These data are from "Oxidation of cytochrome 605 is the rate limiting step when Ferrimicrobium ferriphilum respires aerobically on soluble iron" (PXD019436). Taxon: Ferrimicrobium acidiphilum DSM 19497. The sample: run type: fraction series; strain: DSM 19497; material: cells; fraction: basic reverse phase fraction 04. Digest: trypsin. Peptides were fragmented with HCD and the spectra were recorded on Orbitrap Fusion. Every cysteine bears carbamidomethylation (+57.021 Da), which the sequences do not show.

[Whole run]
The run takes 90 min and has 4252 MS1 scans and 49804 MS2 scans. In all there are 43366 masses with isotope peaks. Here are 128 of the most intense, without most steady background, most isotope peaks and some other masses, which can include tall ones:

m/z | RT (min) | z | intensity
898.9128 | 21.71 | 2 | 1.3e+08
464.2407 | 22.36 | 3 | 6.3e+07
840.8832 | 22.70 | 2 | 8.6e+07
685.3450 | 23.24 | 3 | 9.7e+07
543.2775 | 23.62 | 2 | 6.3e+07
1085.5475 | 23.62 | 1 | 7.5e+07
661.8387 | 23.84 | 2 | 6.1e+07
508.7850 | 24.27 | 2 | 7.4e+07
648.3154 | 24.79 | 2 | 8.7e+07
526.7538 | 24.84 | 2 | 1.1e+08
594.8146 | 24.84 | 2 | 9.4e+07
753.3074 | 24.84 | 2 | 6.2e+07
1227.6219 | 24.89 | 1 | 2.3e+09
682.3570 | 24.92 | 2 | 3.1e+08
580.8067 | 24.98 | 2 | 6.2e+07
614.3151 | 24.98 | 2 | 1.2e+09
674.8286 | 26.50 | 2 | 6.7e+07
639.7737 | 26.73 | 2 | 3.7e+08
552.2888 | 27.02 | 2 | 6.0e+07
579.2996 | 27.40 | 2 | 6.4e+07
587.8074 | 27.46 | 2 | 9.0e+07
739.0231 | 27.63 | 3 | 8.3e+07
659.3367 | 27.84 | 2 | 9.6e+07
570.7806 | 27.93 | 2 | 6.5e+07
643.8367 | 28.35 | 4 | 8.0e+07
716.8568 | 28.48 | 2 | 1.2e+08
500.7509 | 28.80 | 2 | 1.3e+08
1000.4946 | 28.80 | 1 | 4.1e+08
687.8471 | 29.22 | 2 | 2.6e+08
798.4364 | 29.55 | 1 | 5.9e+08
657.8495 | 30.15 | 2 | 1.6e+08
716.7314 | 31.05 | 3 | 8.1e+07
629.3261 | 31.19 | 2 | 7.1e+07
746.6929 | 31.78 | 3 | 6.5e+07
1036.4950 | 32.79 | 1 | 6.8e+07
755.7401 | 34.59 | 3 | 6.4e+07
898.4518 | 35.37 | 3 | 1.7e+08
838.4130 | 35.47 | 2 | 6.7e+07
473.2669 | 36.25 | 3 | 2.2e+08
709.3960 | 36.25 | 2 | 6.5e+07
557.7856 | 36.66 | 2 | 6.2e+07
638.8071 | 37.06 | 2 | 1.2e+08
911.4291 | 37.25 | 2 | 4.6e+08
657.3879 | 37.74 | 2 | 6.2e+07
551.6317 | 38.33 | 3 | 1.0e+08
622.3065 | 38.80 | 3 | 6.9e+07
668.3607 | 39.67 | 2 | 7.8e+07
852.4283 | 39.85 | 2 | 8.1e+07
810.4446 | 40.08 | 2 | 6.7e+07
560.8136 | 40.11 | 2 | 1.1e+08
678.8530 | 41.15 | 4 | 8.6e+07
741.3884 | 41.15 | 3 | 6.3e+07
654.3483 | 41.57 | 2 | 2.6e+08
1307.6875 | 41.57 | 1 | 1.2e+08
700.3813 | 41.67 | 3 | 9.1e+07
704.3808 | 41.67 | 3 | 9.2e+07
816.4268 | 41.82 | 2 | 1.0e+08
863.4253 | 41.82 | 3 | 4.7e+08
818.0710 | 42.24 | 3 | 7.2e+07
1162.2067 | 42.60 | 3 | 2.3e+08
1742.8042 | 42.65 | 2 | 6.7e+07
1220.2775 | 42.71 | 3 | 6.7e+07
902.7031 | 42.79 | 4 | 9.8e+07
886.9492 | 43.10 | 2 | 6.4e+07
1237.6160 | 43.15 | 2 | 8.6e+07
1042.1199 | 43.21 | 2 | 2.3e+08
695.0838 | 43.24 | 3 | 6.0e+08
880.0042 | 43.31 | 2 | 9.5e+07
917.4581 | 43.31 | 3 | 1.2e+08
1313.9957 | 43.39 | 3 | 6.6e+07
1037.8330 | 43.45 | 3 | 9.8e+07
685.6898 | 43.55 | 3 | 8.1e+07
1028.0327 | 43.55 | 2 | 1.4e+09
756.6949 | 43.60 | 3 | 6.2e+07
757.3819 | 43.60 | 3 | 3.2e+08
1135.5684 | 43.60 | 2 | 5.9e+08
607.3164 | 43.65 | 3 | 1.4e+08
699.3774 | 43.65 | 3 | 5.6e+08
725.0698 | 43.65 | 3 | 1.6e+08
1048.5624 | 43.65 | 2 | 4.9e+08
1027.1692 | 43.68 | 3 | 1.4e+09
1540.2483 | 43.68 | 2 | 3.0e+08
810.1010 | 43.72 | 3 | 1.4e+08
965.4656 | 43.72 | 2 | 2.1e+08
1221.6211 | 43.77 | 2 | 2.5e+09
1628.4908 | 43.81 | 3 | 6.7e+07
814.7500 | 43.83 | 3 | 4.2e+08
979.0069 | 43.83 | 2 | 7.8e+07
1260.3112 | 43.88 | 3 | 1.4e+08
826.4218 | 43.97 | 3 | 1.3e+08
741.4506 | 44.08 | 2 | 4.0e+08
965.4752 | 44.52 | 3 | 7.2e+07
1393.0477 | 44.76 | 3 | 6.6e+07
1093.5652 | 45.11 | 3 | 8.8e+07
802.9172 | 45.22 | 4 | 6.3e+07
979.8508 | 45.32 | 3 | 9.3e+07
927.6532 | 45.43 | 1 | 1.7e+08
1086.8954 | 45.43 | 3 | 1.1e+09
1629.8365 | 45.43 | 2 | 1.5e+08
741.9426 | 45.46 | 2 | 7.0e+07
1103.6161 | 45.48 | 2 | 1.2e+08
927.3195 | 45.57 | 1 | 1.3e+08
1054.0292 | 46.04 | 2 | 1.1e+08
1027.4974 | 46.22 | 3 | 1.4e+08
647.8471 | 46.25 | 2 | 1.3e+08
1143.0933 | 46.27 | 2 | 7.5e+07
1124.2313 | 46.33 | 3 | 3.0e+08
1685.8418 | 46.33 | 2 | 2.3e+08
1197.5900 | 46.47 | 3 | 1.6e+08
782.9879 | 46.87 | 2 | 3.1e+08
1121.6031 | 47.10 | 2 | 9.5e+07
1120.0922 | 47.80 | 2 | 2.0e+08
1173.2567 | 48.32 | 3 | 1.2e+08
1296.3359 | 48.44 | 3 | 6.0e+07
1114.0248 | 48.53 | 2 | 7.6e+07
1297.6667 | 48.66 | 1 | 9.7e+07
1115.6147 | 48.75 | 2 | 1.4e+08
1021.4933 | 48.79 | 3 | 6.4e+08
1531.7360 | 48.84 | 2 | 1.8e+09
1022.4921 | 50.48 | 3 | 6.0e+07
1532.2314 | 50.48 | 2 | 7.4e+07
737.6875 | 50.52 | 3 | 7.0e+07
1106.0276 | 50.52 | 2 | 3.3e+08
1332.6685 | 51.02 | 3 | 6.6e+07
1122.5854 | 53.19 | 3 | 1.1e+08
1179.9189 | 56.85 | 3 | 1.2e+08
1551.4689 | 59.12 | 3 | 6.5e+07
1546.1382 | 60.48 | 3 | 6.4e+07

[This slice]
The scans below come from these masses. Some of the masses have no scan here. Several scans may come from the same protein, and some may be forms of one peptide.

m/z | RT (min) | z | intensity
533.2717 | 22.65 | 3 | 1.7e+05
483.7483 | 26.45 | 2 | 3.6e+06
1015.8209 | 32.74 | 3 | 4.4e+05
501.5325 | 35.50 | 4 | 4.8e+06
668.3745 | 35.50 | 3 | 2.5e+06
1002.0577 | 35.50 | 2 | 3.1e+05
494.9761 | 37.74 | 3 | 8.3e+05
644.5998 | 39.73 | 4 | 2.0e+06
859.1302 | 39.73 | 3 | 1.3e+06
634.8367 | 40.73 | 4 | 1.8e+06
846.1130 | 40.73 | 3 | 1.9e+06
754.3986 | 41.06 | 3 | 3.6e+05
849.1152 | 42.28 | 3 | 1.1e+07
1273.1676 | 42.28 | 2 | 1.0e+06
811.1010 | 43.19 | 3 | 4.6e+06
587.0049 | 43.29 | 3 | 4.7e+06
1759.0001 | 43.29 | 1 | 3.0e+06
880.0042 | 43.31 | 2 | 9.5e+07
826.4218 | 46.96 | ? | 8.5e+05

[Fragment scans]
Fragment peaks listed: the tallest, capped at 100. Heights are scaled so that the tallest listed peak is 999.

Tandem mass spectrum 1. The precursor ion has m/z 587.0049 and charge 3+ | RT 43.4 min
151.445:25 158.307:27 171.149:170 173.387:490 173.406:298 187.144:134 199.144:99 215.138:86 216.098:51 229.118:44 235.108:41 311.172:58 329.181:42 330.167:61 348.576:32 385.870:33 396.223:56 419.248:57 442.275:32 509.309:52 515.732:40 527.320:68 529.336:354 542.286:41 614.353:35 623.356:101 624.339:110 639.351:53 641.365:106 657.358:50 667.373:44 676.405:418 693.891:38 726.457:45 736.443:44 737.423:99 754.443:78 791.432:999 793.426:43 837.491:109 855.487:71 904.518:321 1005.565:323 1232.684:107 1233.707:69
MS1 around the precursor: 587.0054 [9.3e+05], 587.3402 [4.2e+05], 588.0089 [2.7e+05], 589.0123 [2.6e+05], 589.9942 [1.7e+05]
Top candidate: VVNTLGGITIDFPTALK
Confidence: confident
Protein: Putative transcriptional regulator YvhJ (yvhJ, A0A0D8FXJ1)
Annotation:
mz,ion
171.149,a2
187.144,int(TL-CO)
199.144,b2
215.138,int(TL)
216.098,int(NT)
229.118,int(ID)
311.172,int(NTL-H2O)
329.181,int(NTL)
330.167,int(TID)
396.223,y7++
509.309,b5-H2O
527.320,b5
529.336,y5
623.356,b7-H2O
624.339,b7-NH3
641.365,b7
676.405,y6
726.457,a8
736.443,b8-H2O
737.423,b8-NH3
754.443,b8
791.432,y7
837.491,b9-H2O
855.487,b9
904.518,y8
1005.565,y9
1232.684,y12

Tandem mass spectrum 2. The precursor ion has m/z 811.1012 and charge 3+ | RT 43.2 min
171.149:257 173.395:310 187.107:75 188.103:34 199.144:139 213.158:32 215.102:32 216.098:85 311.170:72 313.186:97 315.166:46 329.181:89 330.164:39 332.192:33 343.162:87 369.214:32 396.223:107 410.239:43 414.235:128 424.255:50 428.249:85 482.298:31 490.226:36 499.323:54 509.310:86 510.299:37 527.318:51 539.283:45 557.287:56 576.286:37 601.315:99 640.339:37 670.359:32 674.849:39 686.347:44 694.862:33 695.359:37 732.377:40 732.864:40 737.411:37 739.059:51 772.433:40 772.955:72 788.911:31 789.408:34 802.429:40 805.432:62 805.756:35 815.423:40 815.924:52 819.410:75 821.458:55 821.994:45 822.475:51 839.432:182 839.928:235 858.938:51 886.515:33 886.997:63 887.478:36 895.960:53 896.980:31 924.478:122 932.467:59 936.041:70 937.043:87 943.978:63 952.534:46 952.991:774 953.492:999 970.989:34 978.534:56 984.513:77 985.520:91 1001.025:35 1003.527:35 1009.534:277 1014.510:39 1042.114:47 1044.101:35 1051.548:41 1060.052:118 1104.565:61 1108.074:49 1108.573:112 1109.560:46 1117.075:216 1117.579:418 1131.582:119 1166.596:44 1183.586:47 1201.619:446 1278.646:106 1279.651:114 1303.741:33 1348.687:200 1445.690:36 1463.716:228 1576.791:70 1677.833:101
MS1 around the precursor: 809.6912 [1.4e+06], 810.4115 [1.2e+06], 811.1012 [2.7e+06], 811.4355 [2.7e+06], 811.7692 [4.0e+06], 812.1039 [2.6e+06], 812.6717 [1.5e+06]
Relative to scan 1, the neutral mass is about 672.29 Da heavier. The peaks in common include that scan's b2 and b5. Shifted by that mass: scan 1's y5 to 1201.619 (y11 here), y6 to 1348.687 (y12 here), y7 to 1463.716 (y13 here), y8 to 1576.791 (y14 here), y9 to 1677.833 (y15 here).
Top candidate: VVNTLGGITIDFPTALKDHYSGL
Confidence: confident
Protein: Putative transcriptional regulator YvhJ (yvhJ, A0A0D8FXJ1)
Annotation:
mz,ion
171.149,a2
188.103,int(NT-CO)
199.144,b2
216.098,int(NT)
311.170,int(NTL-H2O)
313.186,b3
315.166,int(VNT)
329.181,int(NTL)
330.164,int(TID)
396.223,b4-H2O
414.235,b4
428.249,int(VNTL)
499.323,a5
509.310,b5-H2O
510.299,b5-NH3
527.318,b5
576.286,y5
601.315,y11++
674.849,y12++
737.411,b8-NH3
788.911,y14++
789.408,y14++ isotope
805.432,parent-NH3+++
819.410,y7
839.432,y15++
839.928,y15++ isotope
895.960,y16++
924.478,y17++
932.467,y8
943.978,y18-H2O++
952.991,y18++
953.492,y18++ isotope
985.520,y9-H2O
1001.025,y19-NH3++
1003.527,y9
1009.534,y19++
1051.548,y20-NH3++
1060.052,y20++
1104.565,y10
1108.074,y21-H2O++
1108.573,y21-NH3++
1117.075,y21++
1117.579,y21++ isotope
1166.596,y22++
1201.619,y11
1348.687,y12
1445.690,y13-H2O
1463.716,y13
1576.791,y14
1677.833,y15

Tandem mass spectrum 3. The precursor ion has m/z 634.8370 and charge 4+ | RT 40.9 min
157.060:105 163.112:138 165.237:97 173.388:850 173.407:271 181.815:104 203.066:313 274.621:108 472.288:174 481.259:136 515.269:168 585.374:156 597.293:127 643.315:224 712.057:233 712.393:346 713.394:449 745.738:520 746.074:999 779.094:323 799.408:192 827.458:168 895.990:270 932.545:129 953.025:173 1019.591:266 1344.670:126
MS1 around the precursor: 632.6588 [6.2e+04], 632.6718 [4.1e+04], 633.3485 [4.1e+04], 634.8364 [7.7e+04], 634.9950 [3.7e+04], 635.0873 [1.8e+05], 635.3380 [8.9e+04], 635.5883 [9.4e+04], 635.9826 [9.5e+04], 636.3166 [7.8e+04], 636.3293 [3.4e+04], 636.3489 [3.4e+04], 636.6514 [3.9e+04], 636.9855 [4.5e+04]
Top candidate: SDVTMVLHLDPATHSAYLLSLPR
Confidence: probable
Protein: Putative transcriptional regulator YvhJ (yvhJ, A0A0D8FXJ1)
Annotation:
mz,ion
203.066,b2
472.288,y4
481.259,int(MVLH)
585.374,y5
712.057,y19+++
712.393,y19+++ isotope
713.394,y13++
745.738,y20+++
746.074,y20+++ isotope
827.458,y15++
895.990,y16++
1019.591,y9

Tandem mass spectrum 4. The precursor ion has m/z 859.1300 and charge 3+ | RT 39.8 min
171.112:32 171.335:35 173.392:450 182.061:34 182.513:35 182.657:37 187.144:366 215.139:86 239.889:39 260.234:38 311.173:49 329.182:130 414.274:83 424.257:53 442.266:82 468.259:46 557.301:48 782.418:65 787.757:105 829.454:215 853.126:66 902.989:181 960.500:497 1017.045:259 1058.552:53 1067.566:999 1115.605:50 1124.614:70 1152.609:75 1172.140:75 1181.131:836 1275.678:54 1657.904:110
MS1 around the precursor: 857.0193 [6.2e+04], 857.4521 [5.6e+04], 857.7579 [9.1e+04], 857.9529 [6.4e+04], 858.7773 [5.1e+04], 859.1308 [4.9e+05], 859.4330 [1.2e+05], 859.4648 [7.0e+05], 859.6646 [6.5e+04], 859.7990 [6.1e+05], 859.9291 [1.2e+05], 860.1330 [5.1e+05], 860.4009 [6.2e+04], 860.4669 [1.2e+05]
Top candidate: TLGGITIDFPTALKDHYSGLNITK
Confidence: probable
Protein: Putative transcriptional regulator YvhJ (yvhJ, A0A0D8FXJ1)
Annotation:
mz,ion
171.112,int(LG)
187.144,a2
215.139,b2
311.173,b4-H2O
329.182,b4
414.274,a5
424.257,b5-H2O
442.266,b5
787.757,y22+++
829.454,y15++
853.126,parent-H2O+++
902.989,y16++
960.500,y17++
1017.045,y18++
1058.552,y19-H2O++
1067.566,y19++
1115.605,y20-NH3++
1152.609,y21++
1172.140,y22-H2O++
1181.131,y22++
1275.678,y11
1657.904,y15

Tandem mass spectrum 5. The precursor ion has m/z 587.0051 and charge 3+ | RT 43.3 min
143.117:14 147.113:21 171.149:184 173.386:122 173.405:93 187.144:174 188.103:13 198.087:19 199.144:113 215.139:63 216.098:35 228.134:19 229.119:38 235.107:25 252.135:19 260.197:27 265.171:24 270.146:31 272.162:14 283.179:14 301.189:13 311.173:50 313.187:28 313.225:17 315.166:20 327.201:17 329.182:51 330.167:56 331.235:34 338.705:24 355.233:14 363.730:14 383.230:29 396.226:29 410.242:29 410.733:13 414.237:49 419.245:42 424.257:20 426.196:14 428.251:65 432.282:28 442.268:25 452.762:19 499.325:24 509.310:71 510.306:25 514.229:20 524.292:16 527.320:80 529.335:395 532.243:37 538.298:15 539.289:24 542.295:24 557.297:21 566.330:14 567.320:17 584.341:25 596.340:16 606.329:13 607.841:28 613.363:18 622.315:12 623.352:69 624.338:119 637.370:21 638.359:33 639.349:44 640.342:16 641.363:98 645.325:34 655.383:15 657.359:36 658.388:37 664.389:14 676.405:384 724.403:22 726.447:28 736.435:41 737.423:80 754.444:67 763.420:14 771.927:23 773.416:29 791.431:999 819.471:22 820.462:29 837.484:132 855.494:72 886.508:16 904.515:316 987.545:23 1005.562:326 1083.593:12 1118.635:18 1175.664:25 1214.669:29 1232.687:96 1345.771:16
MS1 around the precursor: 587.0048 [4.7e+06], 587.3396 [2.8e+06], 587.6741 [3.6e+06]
Same precursor as scan 1 and at about the same time. The peaks in common include scan 1's b8, b9, y5, y6, y7, y8, y9 and y12.
Top candidate: VVNTLGGITIDFPTALK
Confidence: confident
Protein: Putative transcriptional regulator YvhJ (yvhJ, A0A0D8FXJ1)
Annotation:
mz,ion
147.113,y1
171.149,a2
187.144,int(TL-CO)
188.103,int(NT-CO)
198.087,int(NT-H2O)
199.144,b2
215.139,int(TL)
216.098,int(NT)
228.134,int(LGG)
229.119,int(ID)
252.135,int(PTA-H2O)
260.197,y2
265.171,y5++
270.146,int(PTA)
272.162,int(TLG)
311.173,int(NTL-H2O)
313.187,b3
313.225,y3-H2O
315.166,int(VNT)
329.182,int(NTL)
330.167,int(TID)
331.235,y3
338.705,y6++
383.230,int(PTAL)
414.237,b4
428.251,int(VNTL)
432.282,y4
452.762,y8++
499.325,a5
509.310,b5-H2O
527.320,b5
529.335,y5
566.330,b6-H2O
567.320,b6-NH3
584.341,b6
607.841,y12-H2O++
613.363,a7
623.352,b7-H2O
624.338,b7-NH3
641.363,b7
658.388,y6-H2O
664.389,y13-H2O++
676.405,y6
726.447,a8
736.435,b8-H2O
737.423,b8-NH3
754.444,b8
771.927,y15-H2O++
773.416,y7-H2O
791.431,y7
837.484,b9-H2O
855.494,b9
886.508,y8-H2O
904.515,y8
987.545,y9-H2O
1005.562,y9
1175.664,y11
1214.669,y12-H2O
1232.687,y12
1345.771,y13

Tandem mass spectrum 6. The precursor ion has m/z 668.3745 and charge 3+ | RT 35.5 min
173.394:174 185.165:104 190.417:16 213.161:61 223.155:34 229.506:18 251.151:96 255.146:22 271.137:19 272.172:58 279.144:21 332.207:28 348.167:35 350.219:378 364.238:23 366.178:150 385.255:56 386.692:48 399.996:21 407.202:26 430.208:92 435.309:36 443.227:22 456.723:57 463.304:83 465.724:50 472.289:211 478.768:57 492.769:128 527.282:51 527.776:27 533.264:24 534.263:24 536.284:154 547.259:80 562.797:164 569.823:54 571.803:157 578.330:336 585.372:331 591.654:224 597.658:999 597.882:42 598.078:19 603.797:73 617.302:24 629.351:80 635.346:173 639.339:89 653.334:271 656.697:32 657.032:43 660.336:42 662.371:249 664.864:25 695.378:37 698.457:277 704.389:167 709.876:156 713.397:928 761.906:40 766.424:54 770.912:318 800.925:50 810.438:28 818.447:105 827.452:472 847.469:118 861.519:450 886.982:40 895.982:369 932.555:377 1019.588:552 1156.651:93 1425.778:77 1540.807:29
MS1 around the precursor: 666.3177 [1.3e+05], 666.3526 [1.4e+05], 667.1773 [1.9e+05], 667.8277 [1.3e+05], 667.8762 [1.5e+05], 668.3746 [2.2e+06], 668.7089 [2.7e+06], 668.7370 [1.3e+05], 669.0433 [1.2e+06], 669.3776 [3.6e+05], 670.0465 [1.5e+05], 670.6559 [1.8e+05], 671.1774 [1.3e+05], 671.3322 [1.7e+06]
Against scan 3, this peptide measures about 533.22 Da lighter. Shared peaks include that scan's y4, y5, y9, y13++, y15++ and y16++.
Top candidate: VLHLDPATHSAYLLSLPR
Confidence: confident
Protein: Putative transcriptional regulator YvhJ (yvhJ, A0A0D8FXJ1)
Annotation:
mz,ion
185.165,a2
213.161,b2
223.155,int(LH-CO)
251.151,int(LH)
255.146,y2-NH3
272.172,y2
332.207,b3-H2O
350.219,b3
366.178,int(HLD)
385.255,y3
407.202,int(PATH)
435.309,a4
463.304,b4
472.289,y4
492.769,b9++
527.282,b10-H2O++
536.284,b10++
562.797,b11-H2O++
569.823,y10-H2O++
571.803,b11++
578.330,b5
585.372,y5
597.658,y16+++
629.351,y11++
653.334,b12++
662.371,parent-H2O+++
664.864,y12++
698.457,y6
704.389,y13-H2O++
709.876,b13++
713.397,y13++
761.906,y14-H2O++
766.424,b14++
770.912,y14++
800.925,b15-H2O++
818.447,y15-H2O++
827.452,y15++
847.469,b8
861.519,y7
886.982,y16-H2O++
895.982,y16++
932.555,y8
1019.588,y9
1156.651,y10
1425.778,y13
1540.807,y14

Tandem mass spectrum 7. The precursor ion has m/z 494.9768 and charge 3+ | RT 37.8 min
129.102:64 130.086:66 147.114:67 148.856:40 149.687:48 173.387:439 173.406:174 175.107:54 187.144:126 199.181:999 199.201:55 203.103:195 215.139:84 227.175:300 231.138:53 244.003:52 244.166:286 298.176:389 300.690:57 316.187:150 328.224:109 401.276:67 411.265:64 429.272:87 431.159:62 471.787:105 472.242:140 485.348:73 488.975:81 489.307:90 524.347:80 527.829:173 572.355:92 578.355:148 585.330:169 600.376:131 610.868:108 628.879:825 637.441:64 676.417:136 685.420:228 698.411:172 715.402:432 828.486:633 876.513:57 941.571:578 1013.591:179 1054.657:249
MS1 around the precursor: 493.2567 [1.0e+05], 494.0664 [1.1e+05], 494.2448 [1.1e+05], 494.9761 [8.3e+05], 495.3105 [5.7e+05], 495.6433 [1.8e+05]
Top candidate: LLTTILLN[Deamidated]DKLPK
Confidence: confident
Protein: Pvc16 N-terminal domain-containing protein (FEAC_27450, A0A0D8FQE4)
Annotation:
mz,ion
129.102,y1-H2O
130.086,y1-NH3
147.114,y1
175.107,int(TT-CO)
187.144,int(LT-CO)
199.181,a2
203.103,int(TT)
215.139,int(LT)
227.175,b2
244.166,y2
298.176,int(LTT-H2O)
300.690,y5++
316.187,int(LTT)
328.224,b3
401.276,a4
411.265,b4-H2O
429.272,b4
472.242,int(LN[Deamidated]DK)
485.348,y4
488.975,parent-H2O+++
489.307,parent-NH3+++
524.347,b5-H2O
527.829,y9++
578.355,y10++
600.376,y5
628.879,y11++
676.417,y12-H2O++
685.420,y12++
715.402,y6
828.486,y7
941.571,y8
1054.657,y9

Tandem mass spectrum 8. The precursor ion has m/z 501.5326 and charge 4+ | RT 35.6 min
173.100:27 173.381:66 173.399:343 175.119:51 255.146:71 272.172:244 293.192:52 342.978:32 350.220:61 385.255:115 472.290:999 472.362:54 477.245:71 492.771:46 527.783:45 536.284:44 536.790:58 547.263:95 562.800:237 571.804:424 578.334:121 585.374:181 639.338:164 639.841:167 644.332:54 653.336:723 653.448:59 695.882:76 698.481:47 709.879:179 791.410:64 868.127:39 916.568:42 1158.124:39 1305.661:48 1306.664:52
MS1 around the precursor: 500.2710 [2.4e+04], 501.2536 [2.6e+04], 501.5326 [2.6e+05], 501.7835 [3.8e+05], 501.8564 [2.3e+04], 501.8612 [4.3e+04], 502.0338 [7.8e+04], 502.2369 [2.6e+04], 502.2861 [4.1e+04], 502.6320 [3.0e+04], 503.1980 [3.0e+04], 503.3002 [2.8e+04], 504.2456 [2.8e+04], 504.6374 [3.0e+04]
The same neutral mass as scan 6, at another charge and at about the same time. Recurring here: that scan's b10++, b11++, b12++, b13++, y2, y3, y4 and y5.
Top candidate: VLHLDPATHSAYLLSLPR
Confidence: confident
Protein: Putative transcriptional regulator YvhJ (yvhJ, A0A0D8FXJ1)
Annotation:
mz,ion
175.119,y1
255.146,y2-NH3
272.172,y2
293.192,y5++
350.220,b3
385.255,y3
472.290,y4
492.771,b9++
536.284,b10++
536.790,b10++ isotope
562.800,b11-H2O++
571.804,b11++
578.334,b5
585.374,y5
644.332,b12-H2O++
653.336,b12++
709.879,b13++
1305.661,b12
1306.664,b12 isotope

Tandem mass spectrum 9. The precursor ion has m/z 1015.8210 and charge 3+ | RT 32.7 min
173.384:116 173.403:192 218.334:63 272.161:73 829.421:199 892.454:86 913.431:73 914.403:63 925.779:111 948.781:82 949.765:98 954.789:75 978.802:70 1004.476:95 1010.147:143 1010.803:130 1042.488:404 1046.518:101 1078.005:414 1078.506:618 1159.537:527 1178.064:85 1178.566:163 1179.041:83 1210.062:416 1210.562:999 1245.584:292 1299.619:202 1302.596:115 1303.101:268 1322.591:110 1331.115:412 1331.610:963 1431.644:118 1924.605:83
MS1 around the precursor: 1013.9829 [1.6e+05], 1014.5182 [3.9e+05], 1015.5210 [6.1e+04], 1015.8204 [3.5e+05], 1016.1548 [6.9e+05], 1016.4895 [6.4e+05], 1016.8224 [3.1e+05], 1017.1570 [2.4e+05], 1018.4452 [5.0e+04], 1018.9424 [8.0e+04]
Top candidate: IASIGNATYAGSDSEAVVSYRPGDLAM[Oxidation]GEK
Confidence: probable
Protein: Putative transcriptional regulator YvhJ (yvhJ, A0A0D8FXJ1)
Annotation:
mz,ion
272.161,b3
1010.147,parent-NH3+++
1042.488,y20++
1078.005,y21++
1078.506,y21++ isotope
1159.537,y22++
1178.064,y23-CH4SO++
1178.566,y23-CH4SO++ isotope
1210.062,y23++
1210.562,y23++ isotope
1245.584,y24++
1302.596,y25++
1303.101,y25++ isotope
1331.115,y26++
1331.610,y26++ isotope

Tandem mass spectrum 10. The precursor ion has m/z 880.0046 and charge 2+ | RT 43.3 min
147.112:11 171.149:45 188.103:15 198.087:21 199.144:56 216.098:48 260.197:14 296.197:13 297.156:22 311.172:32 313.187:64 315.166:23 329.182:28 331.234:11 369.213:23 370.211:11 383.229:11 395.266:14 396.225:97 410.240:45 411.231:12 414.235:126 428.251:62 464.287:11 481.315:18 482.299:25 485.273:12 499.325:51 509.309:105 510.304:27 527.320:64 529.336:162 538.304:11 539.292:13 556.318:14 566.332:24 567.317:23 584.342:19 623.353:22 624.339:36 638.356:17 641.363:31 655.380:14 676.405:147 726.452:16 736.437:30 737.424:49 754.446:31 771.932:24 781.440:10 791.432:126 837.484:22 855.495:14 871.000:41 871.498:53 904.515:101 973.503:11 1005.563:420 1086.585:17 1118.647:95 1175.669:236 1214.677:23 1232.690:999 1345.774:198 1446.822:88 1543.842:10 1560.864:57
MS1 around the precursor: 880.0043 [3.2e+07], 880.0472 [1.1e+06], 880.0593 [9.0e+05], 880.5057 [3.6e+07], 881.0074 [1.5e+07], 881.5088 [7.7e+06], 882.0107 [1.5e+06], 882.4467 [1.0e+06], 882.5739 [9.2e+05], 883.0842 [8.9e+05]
The same neutral mass as scan 5, at another charge and at about the same time. Recurring here: that scan's y5, y6, y7, y8, y9, y11, y12 and y13.
Top candidate: VVNTLGGITIDFPTALK
Confidence: confident
Protein: Putative transcriptional regulator YvhJ (yvhJ, A0A0D8FXJ1)
Annotation:
mz,ion
147.112,y1
171.149,a2
188.103,int(NT-CO)
198.087,int(NT-H2O)
199.144,b2
216.098,int(NT)
260.197,y2
297.156,int(VNT-H2O)
311.172,int(NTL-H2O)
313.187,b3
315.166,int(VNT)
329.182,int(NTL)
331.234,y3
383.229,int(PTAL)
396.225,b4-H2O
414.235,b4
428.251,int(VNTL)
499.325,a5
509.309,b5-H2O
527.320,b5
529.336,y5
566.332,b6-H2O
567.317,b6-NH3
584.342,b6
623.353,b7-H2O
624.339,b7-NH3
641.363,b7
676.405,y6
726.452,a8
736.437,b8-H2O
737.424,b8-NH3
754.446,b8
771.932,y15-H2O++
791.432,y7
837.484,b9-H2O
855.495,b9
871.000,parent-H2O++
871.498,parent-NH3++
904.515,y8
1005.563,y9
1118.647,y10
1175.669,y11
1214.677,y12-H2O
1232.690,y12
1345.774,y13
1446.822,y14
1543.842,y15-NH3
1560.864,y15

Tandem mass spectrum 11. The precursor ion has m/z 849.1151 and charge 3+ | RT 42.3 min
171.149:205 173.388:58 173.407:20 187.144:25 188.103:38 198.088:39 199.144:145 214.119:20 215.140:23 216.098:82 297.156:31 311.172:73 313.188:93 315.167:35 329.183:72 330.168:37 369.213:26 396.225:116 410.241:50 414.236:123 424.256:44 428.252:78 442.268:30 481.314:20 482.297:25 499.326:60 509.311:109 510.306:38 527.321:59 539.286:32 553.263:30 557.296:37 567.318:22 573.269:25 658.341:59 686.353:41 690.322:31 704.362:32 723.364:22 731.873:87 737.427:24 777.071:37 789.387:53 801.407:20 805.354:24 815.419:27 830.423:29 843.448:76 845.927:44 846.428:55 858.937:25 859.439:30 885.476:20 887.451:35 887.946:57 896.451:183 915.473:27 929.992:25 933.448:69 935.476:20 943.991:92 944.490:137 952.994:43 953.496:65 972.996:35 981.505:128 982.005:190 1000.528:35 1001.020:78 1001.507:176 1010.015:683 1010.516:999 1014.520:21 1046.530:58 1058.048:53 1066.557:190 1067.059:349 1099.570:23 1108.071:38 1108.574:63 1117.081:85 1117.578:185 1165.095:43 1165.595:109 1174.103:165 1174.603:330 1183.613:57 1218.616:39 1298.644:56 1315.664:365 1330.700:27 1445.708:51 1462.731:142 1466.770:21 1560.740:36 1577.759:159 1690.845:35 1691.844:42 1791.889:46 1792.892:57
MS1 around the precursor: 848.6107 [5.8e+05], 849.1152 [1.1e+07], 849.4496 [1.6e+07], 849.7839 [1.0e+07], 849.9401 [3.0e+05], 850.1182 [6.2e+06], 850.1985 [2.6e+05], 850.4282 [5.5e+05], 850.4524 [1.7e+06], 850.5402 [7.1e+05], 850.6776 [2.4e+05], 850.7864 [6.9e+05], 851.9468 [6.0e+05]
Compared with scan 2, this peptide measures about 114.04 Da heavier. Recurring here: that scan's b2, b3, b4 and b5. Shifted by that mass: scan 2's y5 to 690.322 (y6 here), y7 to 933.448 (y8 here), y8 to 1046.530 (y9 here), y10 to 1218.616 (y11 here), y11 to 1315.664 (y12 here).
Top candidate: VVNTLGGITIDFPTALKDHYSGLN
Confidence: confident
Protein: Putative transcriptional regulator YvhJ (yvhJ, A0A0D8FXJ1)
Annotation:
mz,ion
171.149,a2
187.144,int(TL-CO)
188.103,int(NT-CO)
198.088,int(NT-H2O)
199.144,b2
214.119,int(VN)
215.140,int(TL)
216.098,int(NT)
297.156,int(VNT-H2O)
311.172,int(NTL-H2O)
313.188,b3
315.167,int(VNT)
329.183,int(NTL)
330.168,int(TID)
396.225,b4-H2O
414.236,b4
428.252,int(VNTL)
499.326,a5
509.311,b5-H2O
527.321,b5
553.263,y5
567.318,b6-NH3
658.341,y12++
690.322,y6
723.364,y13-NH3++
731.873,y13++
737.427,b8-NH3
789.387,y14++
805.354,y7
843.448,parent-NH3+++
845.927,y15++
846.428,y15++ isotope
887.451,y16-H2O++
887.946,y16-NH3++
896.451,y16++
933.448,y8
943.991,y17-H2O++
944.490,y17-H2O++ isotope
952.994,y17++
953.496,y17++ isotope
972.996,y18-NH3++
981.505,y18++
982.005,y18++ isotope
1001.507,y19-NH3++
1010.015,y19++
1010.516,y19++ isotope
1046.530,y9
1058.048,y20-NH3++
1066.557,y20++
1067.059,y20++ isotope
1108.071,y21-H2O++
1108.574,y21-NH3++
1117.081,y21++
1117.578,y21++ isotope
1165.095,y22-H2O++
1165.595,y22-NH3++
1174.103,y22++
1174.603,y22++ isotope
1218.616,y11
1298.644,y12-NH3
1315.664,y12
1445.708,y13-NH3
1462.731,y13
1560.740,y14-NH3
1577.759,y14
1690.845,y15
1691.844,y15 isotope
1791.889,y16
1792.892,y16 isotope

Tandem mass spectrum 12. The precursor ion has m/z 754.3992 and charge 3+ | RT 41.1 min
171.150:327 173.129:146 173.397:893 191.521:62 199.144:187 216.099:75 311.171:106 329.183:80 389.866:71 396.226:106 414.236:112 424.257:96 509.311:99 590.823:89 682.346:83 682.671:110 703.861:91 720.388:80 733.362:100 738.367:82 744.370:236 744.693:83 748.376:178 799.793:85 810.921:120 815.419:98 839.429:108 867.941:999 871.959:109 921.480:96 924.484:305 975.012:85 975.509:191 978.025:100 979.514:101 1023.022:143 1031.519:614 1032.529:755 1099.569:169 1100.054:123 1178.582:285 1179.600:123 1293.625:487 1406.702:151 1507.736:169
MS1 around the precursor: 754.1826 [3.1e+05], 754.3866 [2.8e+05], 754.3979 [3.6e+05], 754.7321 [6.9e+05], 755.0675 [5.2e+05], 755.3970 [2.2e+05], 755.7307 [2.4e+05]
Against scan 2, this peptide measures about 170.11 Da lighter. The peaks in common include scan 2's b2 and b4. Moved by the same mass, divided by the ion's charge: that scan's y11 to 1031.519 (y9 here), y12 to 1178.582 (y10 here), y13 to 1293.625 (y11 here), y14 to 1406.702 (y12 here), y14++ to 703.861 (y12++ here).
Top candidate: VVNTLGGITIDFPTALKDHYS
Confidence: confident
Protein: Putative transcriptional regulator YvhJ (yvhJ, A0A0D8FXJ1)
Annotation:
mz,ion
171.150,a2
199.144,b2
216.099,int(NT)
311.171,int(NTL-H2O)
329.183,int(NTL)
396.226,b4-H2O
414.236,b4
509.311,b5-H2O
703.861,y12++
744.370,y6-H2O
810.921,y14++
815.419,y7-H2O
839.429,y15++
867.941,y16++
924.484,y17++
975.012,y18++
975.509,y18++ isotope
1023.022,y19-H2O++
1031.519,y9
1032.529,y9 isotope
1178.582,y10
1293.625,y11
1406.702,y12
1507.736,y13

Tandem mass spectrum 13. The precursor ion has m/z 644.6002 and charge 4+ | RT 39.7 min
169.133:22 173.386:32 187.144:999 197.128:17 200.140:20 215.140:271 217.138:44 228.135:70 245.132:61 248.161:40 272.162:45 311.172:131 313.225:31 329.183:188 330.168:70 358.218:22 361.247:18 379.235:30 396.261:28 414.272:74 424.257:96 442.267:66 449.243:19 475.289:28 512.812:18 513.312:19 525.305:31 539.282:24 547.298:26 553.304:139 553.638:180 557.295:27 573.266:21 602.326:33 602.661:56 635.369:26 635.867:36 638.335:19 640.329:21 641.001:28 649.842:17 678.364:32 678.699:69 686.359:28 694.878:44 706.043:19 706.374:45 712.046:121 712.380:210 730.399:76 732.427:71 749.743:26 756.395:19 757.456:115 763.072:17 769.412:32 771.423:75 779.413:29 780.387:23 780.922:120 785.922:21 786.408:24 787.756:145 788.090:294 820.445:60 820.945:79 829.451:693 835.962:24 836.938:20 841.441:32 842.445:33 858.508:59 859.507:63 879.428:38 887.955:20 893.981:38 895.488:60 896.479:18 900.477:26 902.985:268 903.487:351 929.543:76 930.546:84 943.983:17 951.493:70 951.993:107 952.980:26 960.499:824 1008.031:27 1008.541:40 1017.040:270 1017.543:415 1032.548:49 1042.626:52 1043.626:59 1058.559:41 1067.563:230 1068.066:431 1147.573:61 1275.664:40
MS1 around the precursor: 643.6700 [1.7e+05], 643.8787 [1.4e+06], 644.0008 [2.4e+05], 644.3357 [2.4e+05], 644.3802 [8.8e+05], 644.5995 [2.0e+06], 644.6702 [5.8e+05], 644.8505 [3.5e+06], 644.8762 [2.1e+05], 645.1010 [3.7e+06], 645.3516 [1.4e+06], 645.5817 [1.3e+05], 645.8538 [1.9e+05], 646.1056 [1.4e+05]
Same neutral mass as scan 4, at another charge and at about the same time. Recurring here: that scan's b5, y11, y15++, y16++, y17++, y18++, y19++ and y22+++.
Top candidate: TLGGITIDFPTALKDHYSGLNITK
Confidence: confident
Protein: Putative transcriptional regulator YvhJ (yvhJ, A0A0D8FXJ1)
Annotation:
mz,ion
187.144,a2
197.128,b2-H2O
200.140,int(LN-CO)
215.140,b2
228.135,int(LN)
248.161,y2
272.162,b3
311.172,b4-H2O
313.225,int(ALK)
329.183,b4
330.168,int(TID)
361.247,y3
414.272,a5
424.257,b5-H2O
442.267,b5
475.289,y4
525.305,b6-H2O
553.304,y15+++
553.638,y15+++ isotope
602.326,y16+++
602.661,y16+++ isotope
638.335,y11++
678.364,y18+++
678.699,y18+++ isotope
694.878,y12++
712.046,y19+++
712.380,y19+++ isotope
730.399,y13++
732.427,y7
749.743,y20+++
771.423,b8
780.922,y14++
787.756,y22+++
788.090,y22+++ isotope
820.445,y15-H2O++
820.945,y15-NH3++
829.451,y15++
893.981,y16-H2O++
895.488,y8
900.477,b9-H2O
902.985,y16++
903.487,y16++ isotope
951.493,y17-H2O++
951.993,y17-NH3++
960.499,y17++
1008.031,y18-H2O++
1008.541,y18-H2O++ isotope
1017.040,y18++
1017.543,y18++ isotope
1032.548,y9
1058.559,y19-H2O++
1067.563,y19++
1068.066,y19++ isotope
1147.573,y10
1275.664,y11

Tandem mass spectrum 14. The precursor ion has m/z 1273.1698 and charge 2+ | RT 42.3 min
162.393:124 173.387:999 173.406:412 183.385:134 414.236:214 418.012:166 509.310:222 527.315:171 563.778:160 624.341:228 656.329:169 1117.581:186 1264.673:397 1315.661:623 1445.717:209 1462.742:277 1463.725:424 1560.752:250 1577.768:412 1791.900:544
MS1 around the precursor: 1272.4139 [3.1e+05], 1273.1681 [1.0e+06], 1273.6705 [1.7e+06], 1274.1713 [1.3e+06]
Same neutral mass as scan 11, at another charge and at about the same time. The peaks in common include that scan's b4, b5, y12, y13, y14 and y16.
Top candidate: VVNTLGGITIDFPTALKDHYSGLN
Confidence: probable
Protein: Putative transcriptional regulator YvhJ (yvhJ, A0A0D8FXJ1)
Annotation:
mz,ion
414.236,b4
509.310,b5-H2O
527.315,b5
624.341,b7-NH3
1117.581,y10
1264.673,parent-NH3++
1315.661,y12
1445.717,y13-NH3
1462.742,y13
1560.752,y14-NH3
1577.768,y14
1791.900,y16

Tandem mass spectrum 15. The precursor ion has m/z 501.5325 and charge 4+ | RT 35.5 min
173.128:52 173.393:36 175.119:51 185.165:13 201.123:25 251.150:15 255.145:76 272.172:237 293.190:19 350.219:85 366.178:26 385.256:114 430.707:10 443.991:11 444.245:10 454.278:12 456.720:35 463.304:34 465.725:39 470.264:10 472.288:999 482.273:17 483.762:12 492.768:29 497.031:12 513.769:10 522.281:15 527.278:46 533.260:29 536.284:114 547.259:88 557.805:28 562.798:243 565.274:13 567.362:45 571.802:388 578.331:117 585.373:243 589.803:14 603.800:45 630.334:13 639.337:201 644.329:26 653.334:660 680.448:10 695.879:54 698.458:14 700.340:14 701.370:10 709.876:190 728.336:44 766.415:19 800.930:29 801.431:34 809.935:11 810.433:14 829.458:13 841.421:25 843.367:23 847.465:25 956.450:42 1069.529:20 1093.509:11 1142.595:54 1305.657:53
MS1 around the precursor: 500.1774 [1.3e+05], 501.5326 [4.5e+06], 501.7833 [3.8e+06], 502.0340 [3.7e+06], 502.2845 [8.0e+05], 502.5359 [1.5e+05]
Same precursor as scan 8 and at about the same time. The peaks in common include scan 8's b12++, b13++, y1, y2, y3, y4, y5 and y5++.
Top candidate: VLHLDPATHSAYLLSLPR
Confidence: confident
Protein: Putative transcriptional regulator YvhJ (yvhJ, A0A0D8FXJ1)
Annotation:
mz,ion
173.128,int(LS-CO)
175.119,y1
185.165,a2
201.123,int(LS)
251.150,int(LH)
255.145,y2-NH3
272.172,y2
293.190,y5++
350.219,b3
366.178,int(HLD)
385.256,y3
454.278,y4-H2O
463.304,b4
472.288,y4
483.762,b9-H2O++
492.768,b9++
497.031,parent-H2O++++
527.278,b10-H2O++
536.284,b10++
562.798,b11-H2O++
565.274,int(PATHSA)
567.362,y5-H2O
571.802,b11++
578.331,b5
585.373,y5
644.329,b12-H2O++
653.334,b12++
680.448,y6-H2O
698.458,y6
709.876,b13++
766.415,b14++
800.930,b15-H2O++
801.431,b15-H2O++ isotope
809.935,b15++
810.433,b15++ isotope
829.458,b8-H2O
847.465,b8
1142.595,b11
1305.657,b12

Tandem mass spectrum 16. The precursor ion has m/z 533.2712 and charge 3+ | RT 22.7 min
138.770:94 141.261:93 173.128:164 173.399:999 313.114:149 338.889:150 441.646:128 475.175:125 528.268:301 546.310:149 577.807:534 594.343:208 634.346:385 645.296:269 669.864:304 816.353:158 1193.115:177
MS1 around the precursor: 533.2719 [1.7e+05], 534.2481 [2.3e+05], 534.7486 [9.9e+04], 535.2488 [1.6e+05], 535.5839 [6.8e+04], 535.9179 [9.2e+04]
Top candidate: DGSALVM[Oxidation]EGKPQPPR
Confidence: probable
Protein: Pvc16 N-terminal domain-containing protein (FEAC_27450, A0A0D8FQE4)
Annotation:
mz,ion
313.114,b4-H2O
528.268,y9++
577.807,y10++
594.343,y5
634.346,y11++
669.864,y12++

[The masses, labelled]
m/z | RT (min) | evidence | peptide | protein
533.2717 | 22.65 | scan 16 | DGSALVM[Oxidation]EGKPQPPR | Pvc16 N-terminal domain-containing protein (A0A0D8FQE4)
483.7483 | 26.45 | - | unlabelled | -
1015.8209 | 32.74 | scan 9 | IASIGNATYAGSDSEAVVSYRPGDLAM[Oxidation]GEK | yvhJ
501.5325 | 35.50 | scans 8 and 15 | VLHLDPATHSAYLLSLPR | yvhJ
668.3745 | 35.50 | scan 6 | VLHLDPATHSAYLLSLPR | yvhJ
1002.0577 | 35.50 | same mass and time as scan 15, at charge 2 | VLHLDPATHSAYLLSLPR | yvhJ
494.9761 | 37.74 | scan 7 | LLTTILLN[Deamidated]DKLPK | Pvc16 N-terminal domain-containing protein (A0A0D8FQE4)
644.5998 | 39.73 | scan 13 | TLGGITIDFPTALKDHYSGLNITK | yvhJ
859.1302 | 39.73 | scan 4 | TLGGITIDFPTALKDHYSGLNITK | yvhJ
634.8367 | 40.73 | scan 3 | SDVTMVLHLDPATHSAYLLSLPR | yvhJ
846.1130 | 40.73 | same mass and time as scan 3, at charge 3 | SDVTMVLHLDPATHSAYLLSLPR | yvhJ
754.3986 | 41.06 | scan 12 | VVNTLGGITIDFPTALKDHYS | yvhJ
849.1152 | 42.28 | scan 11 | VVNTLGGITIDFPTALKDHYSGLN | yvhJ
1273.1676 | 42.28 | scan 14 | VVNTLGGITIDFPTALKDHYSGLN | yvhJ
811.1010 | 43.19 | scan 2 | VVNTLGGITIDFPTALKDHYSGL | yvhJ
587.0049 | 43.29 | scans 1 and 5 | VVNTLGGITIDFPTALK | yvhJ
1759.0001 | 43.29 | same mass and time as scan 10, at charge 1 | VVNTLGGITIDFPTALK | yvhJ
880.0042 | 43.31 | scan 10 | VVNTLGGITIDFPTALK | yvhJ
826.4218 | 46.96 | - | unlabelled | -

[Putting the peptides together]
- Scans 1, 2, 3, 4, 5, 6, 8, 9, 10, 11, 12, 13, 14 and 15: 8 peptides of Putative transcriptional regulator YvhJ (yvhJ, A0A0D8FXJ1). These scans cover residues 106-128, 191-217 and 408-437 of its 530 residues.
- Scans 7 and 16: 2 peptides of Pvc16 N-terminal domain-containing protein (FEAC_27450, A0A0D8FQE4). These scans cover residues 103-115 and 208-222 of its 225 residues.